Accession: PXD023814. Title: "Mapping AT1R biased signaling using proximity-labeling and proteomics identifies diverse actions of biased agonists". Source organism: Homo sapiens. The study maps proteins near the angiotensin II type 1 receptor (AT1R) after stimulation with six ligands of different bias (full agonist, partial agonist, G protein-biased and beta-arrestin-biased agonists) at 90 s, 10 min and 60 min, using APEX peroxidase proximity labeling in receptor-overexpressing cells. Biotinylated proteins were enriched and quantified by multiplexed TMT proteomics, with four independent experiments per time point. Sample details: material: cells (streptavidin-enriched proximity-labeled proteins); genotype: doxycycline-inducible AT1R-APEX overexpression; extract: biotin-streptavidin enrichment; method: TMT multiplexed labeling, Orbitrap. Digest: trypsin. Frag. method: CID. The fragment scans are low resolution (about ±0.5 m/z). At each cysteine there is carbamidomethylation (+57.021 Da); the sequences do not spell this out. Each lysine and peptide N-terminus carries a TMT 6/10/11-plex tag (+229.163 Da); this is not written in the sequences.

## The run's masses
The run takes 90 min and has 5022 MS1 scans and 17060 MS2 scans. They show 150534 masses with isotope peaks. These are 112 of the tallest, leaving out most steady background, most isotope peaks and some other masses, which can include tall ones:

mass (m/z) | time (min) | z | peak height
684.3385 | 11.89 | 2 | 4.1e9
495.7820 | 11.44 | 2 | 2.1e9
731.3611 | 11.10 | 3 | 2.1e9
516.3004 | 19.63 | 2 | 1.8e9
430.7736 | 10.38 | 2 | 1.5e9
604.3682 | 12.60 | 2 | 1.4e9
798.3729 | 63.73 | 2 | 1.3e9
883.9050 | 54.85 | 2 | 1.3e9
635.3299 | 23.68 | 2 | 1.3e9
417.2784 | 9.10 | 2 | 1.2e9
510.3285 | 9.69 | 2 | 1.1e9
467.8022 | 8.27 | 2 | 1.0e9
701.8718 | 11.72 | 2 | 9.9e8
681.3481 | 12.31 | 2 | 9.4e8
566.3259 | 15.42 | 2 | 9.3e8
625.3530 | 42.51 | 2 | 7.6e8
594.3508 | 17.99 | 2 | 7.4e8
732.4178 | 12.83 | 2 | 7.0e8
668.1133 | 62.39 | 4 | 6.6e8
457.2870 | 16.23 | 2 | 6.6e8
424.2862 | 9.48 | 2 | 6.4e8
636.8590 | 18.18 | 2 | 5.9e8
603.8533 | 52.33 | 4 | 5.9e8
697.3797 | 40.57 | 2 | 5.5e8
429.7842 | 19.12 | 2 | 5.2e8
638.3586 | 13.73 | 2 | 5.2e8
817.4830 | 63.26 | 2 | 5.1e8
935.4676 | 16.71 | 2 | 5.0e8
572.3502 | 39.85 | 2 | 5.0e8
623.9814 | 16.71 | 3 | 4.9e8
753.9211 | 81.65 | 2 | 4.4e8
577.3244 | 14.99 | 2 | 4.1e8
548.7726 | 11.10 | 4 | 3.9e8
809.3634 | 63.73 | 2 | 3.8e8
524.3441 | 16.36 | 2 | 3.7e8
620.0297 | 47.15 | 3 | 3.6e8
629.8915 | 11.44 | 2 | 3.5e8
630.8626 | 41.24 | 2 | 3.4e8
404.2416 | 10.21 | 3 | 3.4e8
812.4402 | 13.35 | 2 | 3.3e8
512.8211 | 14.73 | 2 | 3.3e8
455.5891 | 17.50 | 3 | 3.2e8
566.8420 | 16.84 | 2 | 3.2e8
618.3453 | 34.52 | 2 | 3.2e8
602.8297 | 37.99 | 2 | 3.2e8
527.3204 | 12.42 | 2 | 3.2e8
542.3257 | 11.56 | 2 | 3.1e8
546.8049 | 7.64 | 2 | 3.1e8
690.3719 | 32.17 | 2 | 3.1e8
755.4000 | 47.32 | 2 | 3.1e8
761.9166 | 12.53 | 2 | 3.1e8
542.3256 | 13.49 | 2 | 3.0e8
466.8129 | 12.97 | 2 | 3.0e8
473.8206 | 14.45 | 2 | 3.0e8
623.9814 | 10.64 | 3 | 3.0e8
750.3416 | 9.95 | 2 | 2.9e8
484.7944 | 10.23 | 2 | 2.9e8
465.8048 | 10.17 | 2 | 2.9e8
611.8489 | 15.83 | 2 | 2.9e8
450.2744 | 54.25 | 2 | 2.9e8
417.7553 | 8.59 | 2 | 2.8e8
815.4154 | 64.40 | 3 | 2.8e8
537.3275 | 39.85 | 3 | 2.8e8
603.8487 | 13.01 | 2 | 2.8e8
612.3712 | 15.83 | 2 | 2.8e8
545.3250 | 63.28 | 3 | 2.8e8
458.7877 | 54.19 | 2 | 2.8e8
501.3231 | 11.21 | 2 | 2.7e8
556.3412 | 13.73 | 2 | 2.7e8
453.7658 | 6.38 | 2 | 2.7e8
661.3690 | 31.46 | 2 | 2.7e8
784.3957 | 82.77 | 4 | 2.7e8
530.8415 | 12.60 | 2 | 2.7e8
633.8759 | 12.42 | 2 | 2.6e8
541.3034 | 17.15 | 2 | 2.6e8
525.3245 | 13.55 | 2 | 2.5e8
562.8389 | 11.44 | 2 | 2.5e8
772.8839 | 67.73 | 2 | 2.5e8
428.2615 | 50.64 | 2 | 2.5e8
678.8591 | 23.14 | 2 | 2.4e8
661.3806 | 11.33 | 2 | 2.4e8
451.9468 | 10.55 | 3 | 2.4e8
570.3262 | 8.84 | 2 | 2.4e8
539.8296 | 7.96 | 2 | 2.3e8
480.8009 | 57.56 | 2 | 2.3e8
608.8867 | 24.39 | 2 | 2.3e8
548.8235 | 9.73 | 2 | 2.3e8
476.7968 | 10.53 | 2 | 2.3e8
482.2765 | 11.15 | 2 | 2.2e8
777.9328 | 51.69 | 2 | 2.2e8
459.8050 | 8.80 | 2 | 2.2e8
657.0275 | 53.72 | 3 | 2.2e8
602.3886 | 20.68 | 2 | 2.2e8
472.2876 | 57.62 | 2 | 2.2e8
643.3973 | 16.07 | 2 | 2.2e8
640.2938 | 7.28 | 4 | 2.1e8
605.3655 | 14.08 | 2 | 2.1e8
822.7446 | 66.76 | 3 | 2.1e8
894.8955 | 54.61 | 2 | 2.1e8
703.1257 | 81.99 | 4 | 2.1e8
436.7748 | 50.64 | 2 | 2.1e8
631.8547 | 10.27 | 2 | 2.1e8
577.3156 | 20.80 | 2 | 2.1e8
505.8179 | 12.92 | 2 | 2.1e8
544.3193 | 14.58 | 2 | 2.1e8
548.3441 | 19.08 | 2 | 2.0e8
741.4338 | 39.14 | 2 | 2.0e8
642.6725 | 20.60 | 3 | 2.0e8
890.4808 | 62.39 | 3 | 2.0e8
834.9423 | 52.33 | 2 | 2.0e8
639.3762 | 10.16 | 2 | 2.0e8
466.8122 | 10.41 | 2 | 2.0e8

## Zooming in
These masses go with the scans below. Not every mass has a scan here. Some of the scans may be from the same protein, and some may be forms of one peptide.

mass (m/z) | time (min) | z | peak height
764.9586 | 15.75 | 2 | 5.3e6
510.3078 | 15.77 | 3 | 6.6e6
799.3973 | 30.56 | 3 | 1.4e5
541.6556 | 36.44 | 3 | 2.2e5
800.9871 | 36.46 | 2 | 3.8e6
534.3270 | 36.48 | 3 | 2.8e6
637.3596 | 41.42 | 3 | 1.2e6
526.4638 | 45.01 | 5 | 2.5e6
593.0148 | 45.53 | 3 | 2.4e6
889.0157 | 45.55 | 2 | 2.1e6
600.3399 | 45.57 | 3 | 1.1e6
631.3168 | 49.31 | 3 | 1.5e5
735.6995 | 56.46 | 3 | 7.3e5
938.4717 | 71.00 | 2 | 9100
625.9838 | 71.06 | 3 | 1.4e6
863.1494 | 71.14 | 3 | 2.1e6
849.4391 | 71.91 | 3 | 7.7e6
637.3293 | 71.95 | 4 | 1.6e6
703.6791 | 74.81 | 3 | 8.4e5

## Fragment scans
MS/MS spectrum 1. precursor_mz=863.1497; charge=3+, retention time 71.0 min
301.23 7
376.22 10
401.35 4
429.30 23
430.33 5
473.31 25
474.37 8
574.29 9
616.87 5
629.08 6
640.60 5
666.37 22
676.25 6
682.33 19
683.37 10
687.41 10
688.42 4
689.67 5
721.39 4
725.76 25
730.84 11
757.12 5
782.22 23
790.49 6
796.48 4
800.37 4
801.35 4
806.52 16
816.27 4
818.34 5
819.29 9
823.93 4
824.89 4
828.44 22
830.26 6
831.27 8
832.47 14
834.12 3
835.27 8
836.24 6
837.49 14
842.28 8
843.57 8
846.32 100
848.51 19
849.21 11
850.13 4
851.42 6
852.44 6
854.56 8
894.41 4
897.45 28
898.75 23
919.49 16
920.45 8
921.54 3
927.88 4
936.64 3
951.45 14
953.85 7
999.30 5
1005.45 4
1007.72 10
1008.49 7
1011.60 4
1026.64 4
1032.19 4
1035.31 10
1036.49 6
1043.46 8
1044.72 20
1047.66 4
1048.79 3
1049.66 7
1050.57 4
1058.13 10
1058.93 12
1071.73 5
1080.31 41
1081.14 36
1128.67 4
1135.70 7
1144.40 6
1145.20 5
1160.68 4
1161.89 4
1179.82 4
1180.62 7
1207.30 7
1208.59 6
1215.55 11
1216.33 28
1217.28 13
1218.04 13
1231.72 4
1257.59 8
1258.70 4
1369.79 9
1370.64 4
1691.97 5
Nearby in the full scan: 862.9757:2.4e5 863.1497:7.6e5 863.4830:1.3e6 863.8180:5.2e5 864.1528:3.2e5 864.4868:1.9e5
What each peak is: -
Peptide: unknown

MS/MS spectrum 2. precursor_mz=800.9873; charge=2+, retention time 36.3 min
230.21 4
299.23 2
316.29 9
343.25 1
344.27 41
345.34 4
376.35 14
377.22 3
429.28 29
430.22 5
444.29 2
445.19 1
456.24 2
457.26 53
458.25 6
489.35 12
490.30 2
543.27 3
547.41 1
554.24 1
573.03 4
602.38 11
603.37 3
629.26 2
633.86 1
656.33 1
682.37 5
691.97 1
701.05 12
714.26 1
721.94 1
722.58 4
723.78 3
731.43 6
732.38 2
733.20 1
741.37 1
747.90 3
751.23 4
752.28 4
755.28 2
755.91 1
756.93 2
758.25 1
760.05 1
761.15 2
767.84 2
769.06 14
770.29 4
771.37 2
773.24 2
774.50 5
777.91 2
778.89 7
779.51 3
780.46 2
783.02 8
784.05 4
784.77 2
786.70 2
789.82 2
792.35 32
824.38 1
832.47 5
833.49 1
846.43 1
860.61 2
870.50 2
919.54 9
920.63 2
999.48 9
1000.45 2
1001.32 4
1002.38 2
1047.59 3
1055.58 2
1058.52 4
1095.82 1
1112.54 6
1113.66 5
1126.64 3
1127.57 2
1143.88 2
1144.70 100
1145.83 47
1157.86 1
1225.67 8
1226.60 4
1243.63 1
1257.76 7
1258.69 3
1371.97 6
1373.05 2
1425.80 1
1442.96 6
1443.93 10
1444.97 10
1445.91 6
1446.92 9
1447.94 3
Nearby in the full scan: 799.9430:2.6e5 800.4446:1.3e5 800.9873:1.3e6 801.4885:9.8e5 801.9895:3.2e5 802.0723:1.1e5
What each peak is:
| m/z | ion |
|---|---|
| 376.35 | y1 |
| 489.35 | y2 |
| 602.38 | y3 |
| 731.43 | y4 |
| 832.47 | y5 |
| 919.54 | y6 |
| 1047.59 | y7 |
| 1144.70 | y8 |
| 1257.76 | y9 |
| 344.27 | b1 |
| 457.26 | b2 |
| 682.37 | b4 |
| 870.50 | b6 |
| 999.48 | b7 |
| 1112.54 | b8 |
| 1225.67 | b9 |
| 1126.64 | y8-H2O |
| 316.29 | a1 |
| 429.28 | a2 |
| 792.35 | prec-H2O^2 |
| 377.22 | y1 isotope |
| 458.25 | b2 isotope |
| 490.30 | y2 isotope |
| 603.37 | y3 isotope |
| 732.38 | y4 isotope |
| 833.49 | y5 isotope |
| 920.63 | y6 isotope |
| 1000.45 | b7 isotope |
| 1113.66 | b8 isotope |
| 1145.83 | y8 isotope |
| 1226.60 | b9 isotope |
| 1258.69 | y9 isotope |
Peptide: NIPQSTEILK, confident

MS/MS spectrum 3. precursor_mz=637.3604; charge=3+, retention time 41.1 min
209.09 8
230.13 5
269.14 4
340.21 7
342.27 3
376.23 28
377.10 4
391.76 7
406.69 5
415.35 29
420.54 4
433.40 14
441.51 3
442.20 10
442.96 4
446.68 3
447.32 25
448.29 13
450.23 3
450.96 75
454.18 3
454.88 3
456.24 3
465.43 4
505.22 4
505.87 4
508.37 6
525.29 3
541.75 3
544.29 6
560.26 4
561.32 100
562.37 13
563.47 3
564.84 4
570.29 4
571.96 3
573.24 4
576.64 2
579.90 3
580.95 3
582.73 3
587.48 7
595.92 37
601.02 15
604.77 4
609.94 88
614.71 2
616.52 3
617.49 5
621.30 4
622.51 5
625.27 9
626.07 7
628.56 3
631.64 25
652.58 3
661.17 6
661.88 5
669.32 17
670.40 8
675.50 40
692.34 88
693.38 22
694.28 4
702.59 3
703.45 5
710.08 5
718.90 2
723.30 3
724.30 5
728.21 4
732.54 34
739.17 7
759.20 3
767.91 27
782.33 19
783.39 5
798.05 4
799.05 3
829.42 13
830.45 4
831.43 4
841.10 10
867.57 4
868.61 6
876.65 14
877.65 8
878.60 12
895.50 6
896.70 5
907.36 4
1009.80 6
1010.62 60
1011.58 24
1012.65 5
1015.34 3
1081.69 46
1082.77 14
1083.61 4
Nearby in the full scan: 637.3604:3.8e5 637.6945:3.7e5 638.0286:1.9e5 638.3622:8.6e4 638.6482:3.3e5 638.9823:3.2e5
What each peak is:
| m/z | ion |
|---|---|
| 376.23 | y1 |
| 447.32 | y2 |
| 561.32 | y3 |
| 692.34 | y4 |
| 829.42 | y5 |
| 415.35 | y5^2 |
| 450.96 | y6^2 |
| 564.84 | y8^2 |
| 621.30 | y9^2 |
| 456.24 | b2 |
| 570.29 | b3 |
| 669.32 | b4 |
| 782.33 | b5 |
| 895.50 | b6 |
| 1010.62 | b7 |
| 1081.69 | b8 |
| 609.94 | b9^2 |
| 675.50 | b10^2 |
| 732.54 | b11^2 |
| 767.91 | b12^2 |
| 544.29 | y3-NH3 |
| 601.02 | b9-H2O^2 |
| 631.64 | prec-H2O^3 |
| 377.10 | y1 isotope |
| 562.37 | y3 isotope |
| 670.40 | b4 isotope |
| 693.38 | y4 isotope |
| 830.45 | y5 isotope |
| 1011.58 | b7 isotope |
| 1082.77 | b8 isotope |
Peptide: PENVLLDAHMNAK, fairly confident

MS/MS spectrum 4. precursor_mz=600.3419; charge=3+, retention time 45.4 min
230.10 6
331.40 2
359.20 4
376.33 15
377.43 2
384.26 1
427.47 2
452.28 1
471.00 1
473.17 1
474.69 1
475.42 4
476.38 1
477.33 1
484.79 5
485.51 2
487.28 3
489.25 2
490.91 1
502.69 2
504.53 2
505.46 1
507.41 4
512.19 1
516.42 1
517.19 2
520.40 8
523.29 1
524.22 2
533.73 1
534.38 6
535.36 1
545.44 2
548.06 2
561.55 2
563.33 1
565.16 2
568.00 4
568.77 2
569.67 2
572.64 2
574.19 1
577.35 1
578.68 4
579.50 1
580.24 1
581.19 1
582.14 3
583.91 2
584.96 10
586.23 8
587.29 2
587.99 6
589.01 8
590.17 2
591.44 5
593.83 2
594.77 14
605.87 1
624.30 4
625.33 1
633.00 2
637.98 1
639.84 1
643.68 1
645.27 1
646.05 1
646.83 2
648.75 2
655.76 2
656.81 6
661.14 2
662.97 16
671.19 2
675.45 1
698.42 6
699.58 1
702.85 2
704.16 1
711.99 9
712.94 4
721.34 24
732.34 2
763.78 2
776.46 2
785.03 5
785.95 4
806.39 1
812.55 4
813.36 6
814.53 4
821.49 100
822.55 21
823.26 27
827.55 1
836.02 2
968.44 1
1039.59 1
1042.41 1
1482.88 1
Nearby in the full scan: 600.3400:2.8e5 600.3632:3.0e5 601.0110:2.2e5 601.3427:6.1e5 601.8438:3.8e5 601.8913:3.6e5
What each peak is:
| m/z | ion |
|---|---|
| 376.33 | y1 |
| 475.42 | y2 |
| 565.16 | y7^2 |
| 656.81 | y9^2 |
| 721.34 | y10^2 |
| 487.28 | b2 |
| 662.97 | b9^2 |
| 586.23 | y3-NH3 |
| 591.44 | y8-H2O^2 |
| 711.99 | y10-H2O^2 |
| 594.77 | prec-H2O^3 |
| 377.43 | y1 isotope |
| 476.38 | y2 isotope |
| 587.29 | y3-NH3 isotope |
Peptide: EQLAFQVEQVK + a sodium ion in place of a proton (+21.982 Da) (site open), leaning; LEQYTSAIEGTK at M+1, doubtful
More than one sequence is compatible with the scan.

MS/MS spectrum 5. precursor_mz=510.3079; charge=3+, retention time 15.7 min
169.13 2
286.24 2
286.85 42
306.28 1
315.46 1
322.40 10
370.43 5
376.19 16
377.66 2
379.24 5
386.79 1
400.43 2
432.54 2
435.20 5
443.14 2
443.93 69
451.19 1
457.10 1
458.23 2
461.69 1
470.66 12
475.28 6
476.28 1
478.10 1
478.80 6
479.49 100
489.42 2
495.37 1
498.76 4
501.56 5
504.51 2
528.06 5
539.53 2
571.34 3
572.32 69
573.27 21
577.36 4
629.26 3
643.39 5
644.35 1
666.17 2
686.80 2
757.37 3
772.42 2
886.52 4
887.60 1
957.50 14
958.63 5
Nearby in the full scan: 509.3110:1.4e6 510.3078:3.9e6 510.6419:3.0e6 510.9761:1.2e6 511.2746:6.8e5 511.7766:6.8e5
What each peak is:
| m/z | ion |
|---|---|
| 376.19 | y1 |
| 475.28 | y2 |
| 572.32 | y3 |
| 286.85 | y3^2 |
| 643.39 | y4 |
| 322.40 | y4^2 |
| 772.42 | y5 |
| 629.26 | b4 |
| 757.37 | b5 |
| 379.24 | b5^2 |
| 886.52 | b6 |
| 443.93 | b6^2 |
| 957.50 | b7 |
| 479.49 | b7^2 |
| 577.36 | b9^2 |
| 458.23 | y2-NH3 |
| 470.66 | b7-H2O^2 or b7-NH3^2 |
| 476.28 | y2 isotope |
| 573.27 | y3 isotope |
| 644.35 | y4 isotope |
| 887.60 | b6 isotope |
| 958.63 | b7 isotope |
Peptide: AINTQEAPVK, confident

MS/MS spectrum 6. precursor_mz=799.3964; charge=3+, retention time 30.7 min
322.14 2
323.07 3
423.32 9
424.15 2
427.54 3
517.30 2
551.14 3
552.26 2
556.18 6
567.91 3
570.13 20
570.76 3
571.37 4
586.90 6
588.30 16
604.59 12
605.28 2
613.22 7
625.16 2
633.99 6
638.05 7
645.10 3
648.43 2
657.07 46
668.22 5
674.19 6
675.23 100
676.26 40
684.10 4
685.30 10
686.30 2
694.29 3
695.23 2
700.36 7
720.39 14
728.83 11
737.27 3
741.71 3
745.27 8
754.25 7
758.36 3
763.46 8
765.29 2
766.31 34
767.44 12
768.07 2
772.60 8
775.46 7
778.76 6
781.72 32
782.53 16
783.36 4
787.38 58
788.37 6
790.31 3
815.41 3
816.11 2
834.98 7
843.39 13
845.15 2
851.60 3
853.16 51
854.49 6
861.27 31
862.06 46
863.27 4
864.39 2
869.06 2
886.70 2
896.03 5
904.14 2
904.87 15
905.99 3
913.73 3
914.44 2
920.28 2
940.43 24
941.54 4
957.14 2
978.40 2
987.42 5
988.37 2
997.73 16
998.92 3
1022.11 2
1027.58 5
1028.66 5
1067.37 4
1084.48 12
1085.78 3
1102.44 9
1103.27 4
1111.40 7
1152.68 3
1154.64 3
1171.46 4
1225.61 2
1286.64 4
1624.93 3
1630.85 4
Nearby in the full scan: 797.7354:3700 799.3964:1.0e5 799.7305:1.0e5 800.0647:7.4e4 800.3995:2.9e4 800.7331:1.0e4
What each peak is:
| m/z | ion |
|---|---|
| 322.14 | y2 |
| 423.32 | y3 |
| 570.13 | y4 |
| 766.31 | y6 |
| 853.16 | y7 |
| 1027.58 | y9 |
| 1084.48 | y10 |
| 1171.46 | y11 |
| 700.36 | y13^2 |
| 861.27 | y16^2 |
| 517.30 | b3 |
| 588.30 | b4 |
| 675.23 | b5 |
| 997.73 | b8 |
| 1225.61 | b10 |
| 657.07 | b11^2 |
| 685.30 | b12^2 |
| 728.83 | b13^2 |
| 1630.85 | b15 |
| 1102.44 | b20-H2O^2 |
| 904.87 | y17^2 or b17-H2O^2 |
| 940.43 | y8 or y18^2 |
| 424.15 | y3 isotope |
| 676.26 | b5 isotope |
| 767.44 | y6 isotope |
| 998.92 | b8 isotope |
Peptide: GTEASPPQNNSGSSSPVFTFR, confident

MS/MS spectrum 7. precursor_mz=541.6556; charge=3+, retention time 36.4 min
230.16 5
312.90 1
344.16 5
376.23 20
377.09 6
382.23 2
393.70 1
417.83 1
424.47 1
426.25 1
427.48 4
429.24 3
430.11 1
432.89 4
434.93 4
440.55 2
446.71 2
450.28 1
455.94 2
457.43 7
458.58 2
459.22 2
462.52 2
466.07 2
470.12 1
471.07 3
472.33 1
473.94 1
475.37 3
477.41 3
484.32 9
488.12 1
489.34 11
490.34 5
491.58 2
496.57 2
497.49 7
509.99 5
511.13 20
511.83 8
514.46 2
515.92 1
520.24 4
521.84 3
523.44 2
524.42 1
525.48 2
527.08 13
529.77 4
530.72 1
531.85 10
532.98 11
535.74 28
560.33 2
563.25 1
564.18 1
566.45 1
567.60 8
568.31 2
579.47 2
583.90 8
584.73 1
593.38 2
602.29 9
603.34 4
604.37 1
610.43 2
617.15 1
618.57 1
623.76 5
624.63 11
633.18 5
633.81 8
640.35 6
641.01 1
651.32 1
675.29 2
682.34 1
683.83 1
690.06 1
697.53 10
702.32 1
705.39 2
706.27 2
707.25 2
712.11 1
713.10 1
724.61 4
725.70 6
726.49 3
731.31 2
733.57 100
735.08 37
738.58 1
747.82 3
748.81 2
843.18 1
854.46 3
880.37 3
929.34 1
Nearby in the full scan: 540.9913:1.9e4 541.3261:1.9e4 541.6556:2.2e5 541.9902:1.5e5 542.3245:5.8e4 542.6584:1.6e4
Relative to scan 2, this peptide measures about 21.98 Da heavier. Recurring here: scan 2's b1, y1, y2 and y3. Moved by the same mass: that scan's y5 to 854.46.
What each peak is:
| m/z | ion |
|---|---|
| 376.23 | y1 |
| 489.34 | y2 |
| 602.29 | y3 |
| 854.46 | y5 |
| 583.90 | y8^2 |
| 640.35 | y9^2 |
| 344.16 | b1 |
| 511.13 | b7^2 |
| 624.63 | b9^2 |
| 429.24 | a2 |
| 377.09 | y1 isotope |
| 490.34 | y2 isotope |
| 603.34 | y3 isotope |
Peptide: NIPQSTEILK plus a sodium ion in place of a proton (+21.982 Da), site not determined, fairly confident

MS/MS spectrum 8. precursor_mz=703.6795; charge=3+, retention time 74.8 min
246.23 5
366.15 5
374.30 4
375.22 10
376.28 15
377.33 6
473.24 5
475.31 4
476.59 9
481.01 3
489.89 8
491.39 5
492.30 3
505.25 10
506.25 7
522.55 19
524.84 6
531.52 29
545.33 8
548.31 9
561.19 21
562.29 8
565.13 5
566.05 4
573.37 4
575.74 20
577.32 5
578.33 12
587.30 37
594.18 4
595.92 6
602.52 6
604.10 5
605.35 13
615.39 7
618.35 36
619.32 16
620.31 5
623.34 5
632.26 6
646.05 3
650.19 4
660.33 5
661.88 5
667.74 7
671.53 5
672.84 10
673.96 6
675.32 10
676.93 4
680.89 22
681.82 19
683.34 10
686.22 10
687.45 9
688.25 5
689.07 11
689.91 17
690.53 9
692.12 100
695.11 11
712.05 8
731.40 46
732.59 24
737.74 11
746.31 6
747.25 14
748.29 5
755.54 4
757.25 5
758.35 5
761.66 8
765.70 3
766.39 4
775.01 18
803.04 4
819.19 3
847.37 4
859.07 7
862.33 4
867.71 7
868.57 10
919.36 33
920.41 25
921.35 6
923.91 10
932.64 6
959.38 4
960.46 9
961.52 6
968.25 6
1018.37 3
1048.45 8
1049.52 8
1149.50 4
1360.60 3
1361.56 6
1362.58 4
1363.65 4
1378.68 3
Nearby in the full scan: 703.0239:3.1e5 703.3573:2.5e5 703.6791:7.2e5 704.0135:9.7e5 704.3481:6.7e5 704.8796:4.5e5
What each peak is:
| m/z | ion |
|---|---|
| 246.23 | y2 |
| 375.22 | y3 |
| 561.19 | y4 |
| 747.25 | y5 |
| 862.33 | y6 |
| 919.36 | y7 |
| 1048.45 | y8 |
| 524.84 | y8^2 |
| 1149.50 | y9 |
| 575.74 | y9^2 |
| 632.26 | y10^2 |
| 689.91 | y11^2 |
| 746.31 | y12^2 |
| 505.25 | b2 |
| 618.35 | b3 |
| 731.40 | b4 |
| 960.46 | b6 |
| 531.52 | b7^2 |
| 775.01 | b11^2 |
| 680.89 | y11-H2O^2 |
| 587.30 | b8-H2O^2 |
| 672.84 | b10-H2O^2 |
| 737.74 | y12-NH3^2 or y12-H2O^2 |
| 562.29 | y4 isotope |
| 619.32 | b3 isotope |
| 732.59 | b4 isotope |
| 748.29 | y5 isotope |
| 920.41 | y7 isotope |
| 961.52 | b6 isotope |
Peptide: FQIIN(deam)NTEGDWWEAR, tentative; FQIINN(deam)TEGDWWEAR, tentative
The peaks do not settle the modification site.

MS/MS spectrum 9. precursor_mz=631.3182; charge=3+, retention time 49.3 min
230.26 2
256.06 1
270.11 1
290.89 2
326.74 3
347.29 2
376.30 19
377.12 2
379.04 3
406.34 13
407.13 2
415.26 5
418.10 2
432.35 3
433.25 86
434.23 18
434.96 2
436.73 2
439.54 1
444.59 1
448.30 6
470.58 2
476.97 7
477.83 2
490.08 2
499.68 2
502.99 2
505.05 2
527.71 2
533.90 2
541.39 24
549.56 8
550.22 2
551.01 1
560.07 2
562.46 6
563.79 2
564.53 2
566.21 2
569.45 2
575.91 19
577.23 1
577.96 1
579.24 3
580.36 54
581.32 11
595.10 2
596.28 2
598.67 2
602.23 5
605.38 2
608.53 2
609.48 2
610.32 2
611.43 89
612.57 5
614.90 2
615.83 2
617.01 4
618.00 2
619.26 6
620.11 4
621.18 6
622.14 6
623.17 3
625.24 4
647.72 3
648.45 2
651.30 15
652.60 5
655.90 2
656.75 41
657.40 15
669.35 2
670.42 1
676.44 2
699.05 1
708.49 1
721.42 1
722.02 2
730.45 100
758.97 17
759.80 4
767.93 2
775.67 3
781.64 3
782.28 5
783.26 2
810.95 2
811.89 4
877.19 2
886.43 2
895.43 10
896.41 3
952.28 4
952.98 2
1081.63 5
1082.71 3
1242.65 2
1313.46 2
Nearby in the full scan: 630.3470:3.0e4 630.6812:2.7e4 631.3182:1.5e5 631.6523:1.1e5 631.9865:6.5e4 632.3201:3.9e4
What each peak is:
| m/z | ion |
|---|---|
| 376.30 | y1 |
| 433.25 | y2 |
| 580.36 | y3 |
| 651.30 | y4 |
| 406.34 | y5^2 |
| 782.28 | b4 |
| 895.43 | b5 |
| 1081.63 | b7 |
| 541.39 | b7^2 |
| 656.75 | b9^2 |
| 730.45 | b10^2 |
| 758.97 | b11^2 |
| 415.26 | y2-H2O |
| 611.43 | y9-H2O^2 |
| 647.72 | b9-H2O^2 |
| 434.23 | y2 isotope |
| 581.32 | y3 isotope |
| 783.26 | b4 isotope |
| 896.41 | b5 isotope |
| 1082.71 | b7 isotope |
Peptide: FM(ox)EELGECAFGK, confident

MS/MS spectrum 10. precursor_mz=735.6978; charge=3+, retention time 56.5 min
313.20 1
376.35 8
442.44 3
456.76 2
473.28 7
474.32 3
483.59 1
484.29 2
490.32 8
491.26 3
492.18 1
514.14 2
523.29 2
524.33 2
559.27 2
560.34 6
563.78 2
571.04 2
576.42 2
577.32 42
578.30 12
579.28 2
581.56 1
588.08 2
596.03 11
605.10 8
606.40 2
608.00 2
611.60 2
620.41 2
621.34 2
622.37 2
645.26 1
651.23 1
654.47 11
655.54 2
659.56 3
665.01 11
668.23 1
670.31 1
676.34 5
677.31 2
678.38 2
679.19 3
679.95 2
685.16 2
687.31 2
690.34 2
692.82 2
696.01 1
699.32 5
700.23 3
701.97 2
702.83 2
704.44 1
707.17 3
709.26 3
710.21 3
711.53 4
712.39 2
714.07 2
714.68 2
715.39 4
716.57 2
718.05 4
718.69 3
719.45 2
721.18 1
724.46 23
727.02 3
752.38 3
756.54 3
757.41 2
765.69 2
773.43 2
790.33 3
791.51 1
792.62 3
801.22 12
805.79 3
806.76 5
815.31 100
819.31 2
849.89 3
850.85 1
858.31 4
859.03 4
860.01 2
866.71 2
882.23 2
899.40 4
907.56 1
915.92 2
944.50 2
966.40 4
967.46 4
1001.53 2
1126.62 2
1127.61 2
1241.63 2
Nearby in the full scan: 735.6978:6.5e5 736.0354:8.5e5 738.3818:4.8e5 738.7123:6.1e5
What each peak is:
| m/z | ion |
|---|---|
| 376.35 | y1 |
| 490.32 | y2 |
| 577.32 | y3 |
| 790.33 | y5 |
| 442.44 | b2 |
| 819.31 | b5 |
| 966.40 | b6 |
| 563.78 | b7^2 |
| 665.01 | b9^2 |
| 815.31 | b12^2 |
| 473.28 | y2-NH3 |
| 560.34 | y3-NH3 |
| 801.22 | b5-H2O |
| 491.26 | y2 isotope |
| 578.30 | y3 isotope |
| 791.51 | y5 isotope |
Peptide: LVFDDFCDSSNVSNK, fairly confident

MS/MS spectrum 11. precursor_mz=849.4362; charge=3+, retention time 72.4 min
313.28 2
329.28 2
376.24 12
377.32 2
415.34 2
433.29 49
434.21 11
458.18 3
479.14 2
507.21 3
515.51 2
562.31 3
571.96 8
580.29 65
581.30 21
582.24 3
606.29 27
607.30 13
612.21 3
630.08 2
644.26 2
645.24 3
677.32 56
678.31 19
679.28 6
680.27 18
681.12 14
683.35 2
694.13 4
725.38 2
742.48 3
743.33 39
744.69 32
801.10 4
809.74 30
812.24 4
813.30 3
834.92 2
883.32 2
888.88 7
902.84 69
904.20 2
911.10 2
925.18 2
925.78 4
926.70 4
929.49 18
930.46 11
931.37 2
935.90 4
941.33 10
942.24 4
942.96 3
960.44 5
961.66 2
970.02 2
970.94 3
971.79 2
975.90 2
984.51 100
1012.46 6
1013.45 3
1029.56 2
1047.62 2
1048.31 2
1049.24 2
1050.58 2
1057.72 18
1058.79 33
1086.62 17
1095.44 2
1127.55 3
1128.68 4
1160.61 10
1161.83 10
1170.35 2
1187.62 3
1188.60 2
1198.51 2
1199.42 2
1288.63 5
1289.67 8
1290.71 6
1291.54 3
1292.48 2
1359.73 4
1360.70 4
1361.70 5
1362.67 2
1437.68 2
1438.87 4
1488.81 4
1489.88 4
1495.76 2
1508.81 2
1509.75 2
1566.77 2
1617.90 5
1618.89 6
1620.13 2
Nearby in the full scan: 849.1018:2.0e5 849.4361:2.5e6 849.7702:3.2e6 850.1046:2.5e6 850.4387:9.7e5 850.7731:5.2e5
What each peak is:
| m/z | ion |
|---|---|
| 376.24 | y1 |
| 433.29 | y2 |
| 580.29 | y3 |
| 743.33 | y4 |
| 929.49 | y5 |
| 1187.62 | y7 |
| 970.94 | y15^2 |
| 507.21 | b2 |
| 606.29 | b3 |
| 677.32 | b4 |
| 960.44 | b7 |
| 1047.62 | b8 |
| 1160.61 | b9 |
| 1288.63 | b10 |
| 1359.73 | b11 |
| 680.27 | b11^2 |
| 1488.81 | b12 |
| 744.69 | b12^2 |
| 1617.90 | b13 |
| 809.74 | b13^2 |
| 902.84 | b14^2 |
| 1057.72 | b16^2 |
| 415.34 | y2-H2O |
| 562.31 | y3-H2O |
| 725.38 | y4-H2O |
| 1029.56 | b8-H2O |
| 377.32 | y1 isotope |
| 434.21 | y2 isotope |
| 581.30 | y3 isotope |
| 607.30 | b3 isotope |
| 678.31 | b4 isotope |
| 930.46 | y5 isotope |
| 1188.60 | y7 isotope |
| 1360.70 | b11 isotope |
| 1489.88 | b12 isotope |
| 1618.89 | b13 isotope |
Peptide: NYVAPADSIQAEEWYFGK, confident

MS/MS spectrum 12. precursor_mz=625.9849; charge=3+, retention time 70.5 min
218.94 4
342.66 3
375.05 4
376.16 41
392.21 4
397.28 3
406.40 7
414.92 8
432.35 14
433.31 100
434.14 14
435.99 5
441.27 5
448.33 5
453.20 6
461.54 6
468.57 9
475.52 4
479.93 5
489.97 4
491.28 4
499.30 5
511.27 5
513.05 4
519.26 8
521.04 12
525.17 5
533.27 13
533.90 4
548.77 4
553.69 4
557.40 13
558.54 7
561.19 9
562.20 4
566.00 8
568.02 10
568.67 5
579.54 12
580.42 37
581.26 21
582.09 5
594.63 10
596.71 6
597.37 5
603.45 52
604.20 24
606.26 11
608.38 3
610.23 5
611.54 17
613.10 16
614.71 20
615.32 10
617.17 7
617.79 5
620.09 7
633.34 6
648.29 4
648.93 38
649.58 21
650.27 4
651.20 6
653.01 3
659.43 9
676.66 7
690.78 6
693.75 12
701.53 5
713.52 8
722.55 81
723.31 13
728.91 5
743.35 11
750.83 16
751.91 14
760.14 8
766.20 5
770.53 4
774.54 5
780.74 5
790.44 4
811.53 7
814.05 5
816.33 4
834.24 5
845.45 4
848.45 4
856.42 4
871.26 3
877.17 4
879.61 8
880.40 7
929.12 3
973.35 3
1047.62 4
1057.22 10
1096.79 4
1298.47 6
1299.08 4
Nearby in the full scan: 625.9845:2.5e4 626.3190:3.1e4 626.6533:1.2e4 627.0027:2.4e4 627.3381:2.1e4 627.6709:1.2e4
Against scan 9, the neutral mass is about 16.00 Da lighter. The peaks in common include that scan's y1, y2 and y3. Moved by the same mass, divided by the ion's charge: scan 9's b7^2 to 533.27, b9^2 to 648.93, b10^2 to 722.55.
What each peak is:
| m/z | ion |
|---|---|
| 376.16 | y1 |
| 433.31 | y2 |
| 580.42 | y3 |
| 811.53 | y5 |
| 499.30 | y7^2 |
| 468.57 | b6^2 |
| 533.27 | b7^2 |
| 613.10 | b8^2 |
| 648.93 | b9^2 |
| 722.55 | b10^2 |
| 611.54 | y9-H2O^2 |
| 750.83 | b11^2 or y11^2 |
| 434.14 | y2 isotope |
Peptide: FMEELGECAFGK, confident

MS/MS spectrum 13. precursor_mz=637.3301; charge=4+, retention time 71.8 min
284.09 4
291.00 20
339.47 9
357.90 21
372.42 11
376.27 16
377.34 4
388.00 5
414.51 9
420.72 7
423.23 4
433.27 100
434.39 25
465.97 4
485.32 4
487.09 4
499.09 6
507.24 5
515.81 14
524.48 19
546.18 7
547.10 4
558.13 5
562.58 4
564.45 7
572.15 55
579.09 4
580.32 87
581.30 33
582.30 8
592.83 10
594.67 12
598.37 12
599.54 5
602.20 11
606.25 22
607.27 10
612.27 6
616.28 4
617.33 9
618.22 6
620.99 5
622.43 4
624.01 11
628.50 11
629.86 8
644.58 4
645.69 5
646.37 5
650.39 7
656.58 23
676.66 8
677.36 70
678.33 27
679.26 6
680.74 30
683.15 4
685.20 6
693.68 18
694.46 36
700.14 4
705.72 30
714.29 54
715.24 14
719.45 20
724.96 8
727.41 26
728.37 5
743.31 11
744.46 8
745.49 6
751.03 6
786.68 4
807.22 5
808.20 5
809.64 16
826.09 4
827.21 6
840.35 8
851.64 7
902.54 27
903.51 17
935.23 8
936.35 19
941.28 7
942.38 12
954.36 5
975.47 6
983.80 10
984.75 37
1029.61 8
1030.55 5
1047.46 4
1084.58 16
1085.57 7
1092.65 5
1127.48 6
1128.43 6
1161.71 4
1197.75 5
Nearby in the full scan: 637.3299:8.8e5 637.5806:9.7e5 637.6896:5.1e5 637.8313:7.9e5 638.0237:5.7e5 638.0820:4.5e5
Same neutral mass as scan 11, in a different charge state. Recurring here: scan 11's b8, b11^2, b13^2, b14^2, y1, y2, y3 and y4.
What each peak is:
| m/z | ion |
|---|---|
| 376.27 | y1 |
| 433.27 | y2 |
| 580.32 | y3 |
| 743.31 | y4 |
| 372.42 | y4^2 |
| 629.86 | y8^2 |
| 693.68 | y9^2 |
| 851.64 | y12^2 |
| 507.24 | b2 |
| 606.25 | b3 |
| 677.36 | b4 |
| 1047.46 | b8 |
| 680.74 | b11^2 |
| 809.64 | b13^2 |
| 902.54 | b14^2 |
| 983.80 | b15^2 |
| 942.38 | b7-H2O |
| 572.15 | b9-H2O^2 |
| 377.34 | y1 isotope |
| 434.39 | y2 isotope |
| 581.30 | y3 isotope |
| 607.27 | b3 isotope |
| 678.33 | b4 isotope |
Peptide: NYVAPADSIQAEEWYFGK, confident

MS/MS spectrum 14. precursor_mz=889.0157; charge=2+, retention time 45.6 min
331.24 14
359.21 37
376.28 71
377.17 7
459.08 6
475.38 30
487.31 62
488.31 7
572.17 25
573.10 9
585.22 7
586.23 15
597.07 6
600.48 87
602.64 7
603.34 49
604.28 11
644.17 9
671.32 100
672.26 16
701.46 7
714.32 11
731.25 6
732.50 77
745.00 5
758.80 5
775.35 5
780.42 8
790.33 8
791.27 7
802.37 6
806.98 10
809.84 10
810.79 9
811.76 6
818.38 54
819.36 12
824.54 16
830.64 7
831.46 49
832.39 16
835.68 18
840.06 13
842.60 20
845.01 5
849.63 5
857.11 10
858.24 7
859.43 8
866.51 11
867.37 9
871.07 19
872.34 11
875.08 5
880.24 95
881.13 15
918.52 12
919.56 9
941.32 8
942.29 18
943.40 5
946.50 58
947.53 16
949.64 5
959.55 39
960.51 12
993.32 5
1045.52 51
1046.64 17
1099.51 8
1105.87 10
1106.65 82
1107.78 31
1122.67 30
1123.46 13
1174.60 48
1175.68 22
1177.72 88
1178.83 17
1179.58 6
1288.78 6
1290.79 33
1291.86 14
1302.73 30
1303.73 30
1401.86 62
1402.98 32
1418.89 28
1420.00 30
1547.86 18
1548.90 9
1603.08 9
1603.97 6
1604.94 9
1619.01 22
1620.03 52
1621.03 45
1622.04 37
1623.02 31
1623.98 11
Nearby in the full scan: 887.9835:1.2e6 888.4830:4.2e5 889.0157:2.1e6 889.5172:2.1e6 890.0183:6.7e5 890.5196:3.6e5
What each peak is:
| m/z | ion |
|---|---|
| 376.28 | y1 |
| 475.38 | y2 |
| 603.34 | y3 |
| 732.50 | y4 |
| 831.46 | y5 |
| 959.55 | y6 |
| 1106.65 | y7 |
| 1177.72 | y8 |
| 1290.79 | y9 |
| 1418.89 | y10 |
| 359.21 | b1 |
| 487.31 | b2 |
| 600.48 | b3 |
| 671.32 | b4 |
| 818.38 | b5 |
| 946.50 | b6 |
| 1045.52 | b7 |
| 1174.60 | b8 |
| 1302.73 | b9 |
| 1401.86 | b10 |
| 331.24 | a1 |
| 918.52 | a6 |
| 880.24 | prec-H2O^2 |
| 377.17 | y1 isotope |
| 488.31 | b2 isotope |
| 604.28 | y3 isotope |
| 672.26 | b4 isotope |
| 819.36 | b5 isotope |
| 832.39 | y5 isotope |
| 947.53 | b6 isotope |
| 960.51 | y6 isotope |
| 1046.64 | b7 isotope |
| 1107.78 | y7 isotope |
| 1175.68 | b8 isotope |
| 1178.83 | y8 isotope |
| 1291.86 | y9 isotope |
| 1303.73 | b9 isotope |
| 1402.98 | b10 isotope |
| 1420.00 | y10 isotope |
Peptide: EQLAFQVEQVK, confident

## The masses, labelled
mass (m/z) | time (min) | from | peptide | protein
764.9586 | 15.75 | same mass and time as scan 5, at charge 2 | AINTQEAPVK | HIP1R
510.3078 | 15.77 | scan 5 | AINTQEAPVK | HIP1R
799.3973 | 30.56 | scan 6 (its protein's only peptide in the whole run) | GTEASPPQNNSGSSSPVFTFR | CAMSAP3 (rests on one peptide)
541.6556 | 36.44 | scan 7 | NIPQSTEILK plus a sodium ion in place of a proton (+21.982 Da), site not determined | PSMG1
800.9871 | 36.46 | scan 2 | NIPQSTEILK | PSMG1
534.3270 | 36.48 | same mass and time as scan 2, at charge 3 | NIPQSTEILK | PSMG1
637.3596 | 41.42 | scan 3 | PENVLLDAHMNAK | PRKAA1 (or a close relative)
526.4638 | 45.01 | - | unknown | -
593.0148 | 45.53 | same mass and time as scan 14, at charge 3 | EQLAFQVEQVK | HIP1R
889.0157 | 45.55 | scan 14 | EQLAFQVEQVK | HIP1R
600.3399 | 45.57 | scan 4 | EQLAFQVEQVK, carrying a sodium ion in place of a proton (+21.982 Da) at an undetermined site (uncertain) | HIP1R, if the peptide is right
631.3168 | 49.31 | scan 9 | FM(ox)EELGECAFGK | ROR1
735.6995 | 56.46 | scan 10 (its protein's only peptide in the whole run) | LVFDDFCDSSNVSNK | OBI1 (rests on one peptide)
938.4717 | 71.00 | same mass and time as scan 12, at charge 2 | FMEELGECAFGK | ROR1
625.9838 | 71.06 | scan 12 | FMEELGECAFGK | ROR1
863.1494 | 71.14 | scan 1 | unknown | -
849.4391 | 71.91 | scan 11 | NYVAPADSIQAEEWYFGK | YES1
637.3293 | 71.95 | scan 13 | NYVAPADSIQAEEWYFGK | YES1
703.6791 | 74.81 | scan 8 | FQIIN(deam)NTEGDWWEAR (site uncertain) | YES1

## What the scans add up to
- Scans 5 and 14: 2 peptides of Huntingtin-interacting protein 1-related protein (HIP1R, O75146). These scans cover residues 38-47 and 490-500 of its 1068 residues. Scan 4 may belong here too.
- Scans 8, 11 and 13: 2 peptides of Tyrosine-protein kinase Yes (YES1, P07947). These scans cover residues 118-132 and 145-162 of its 543 residues.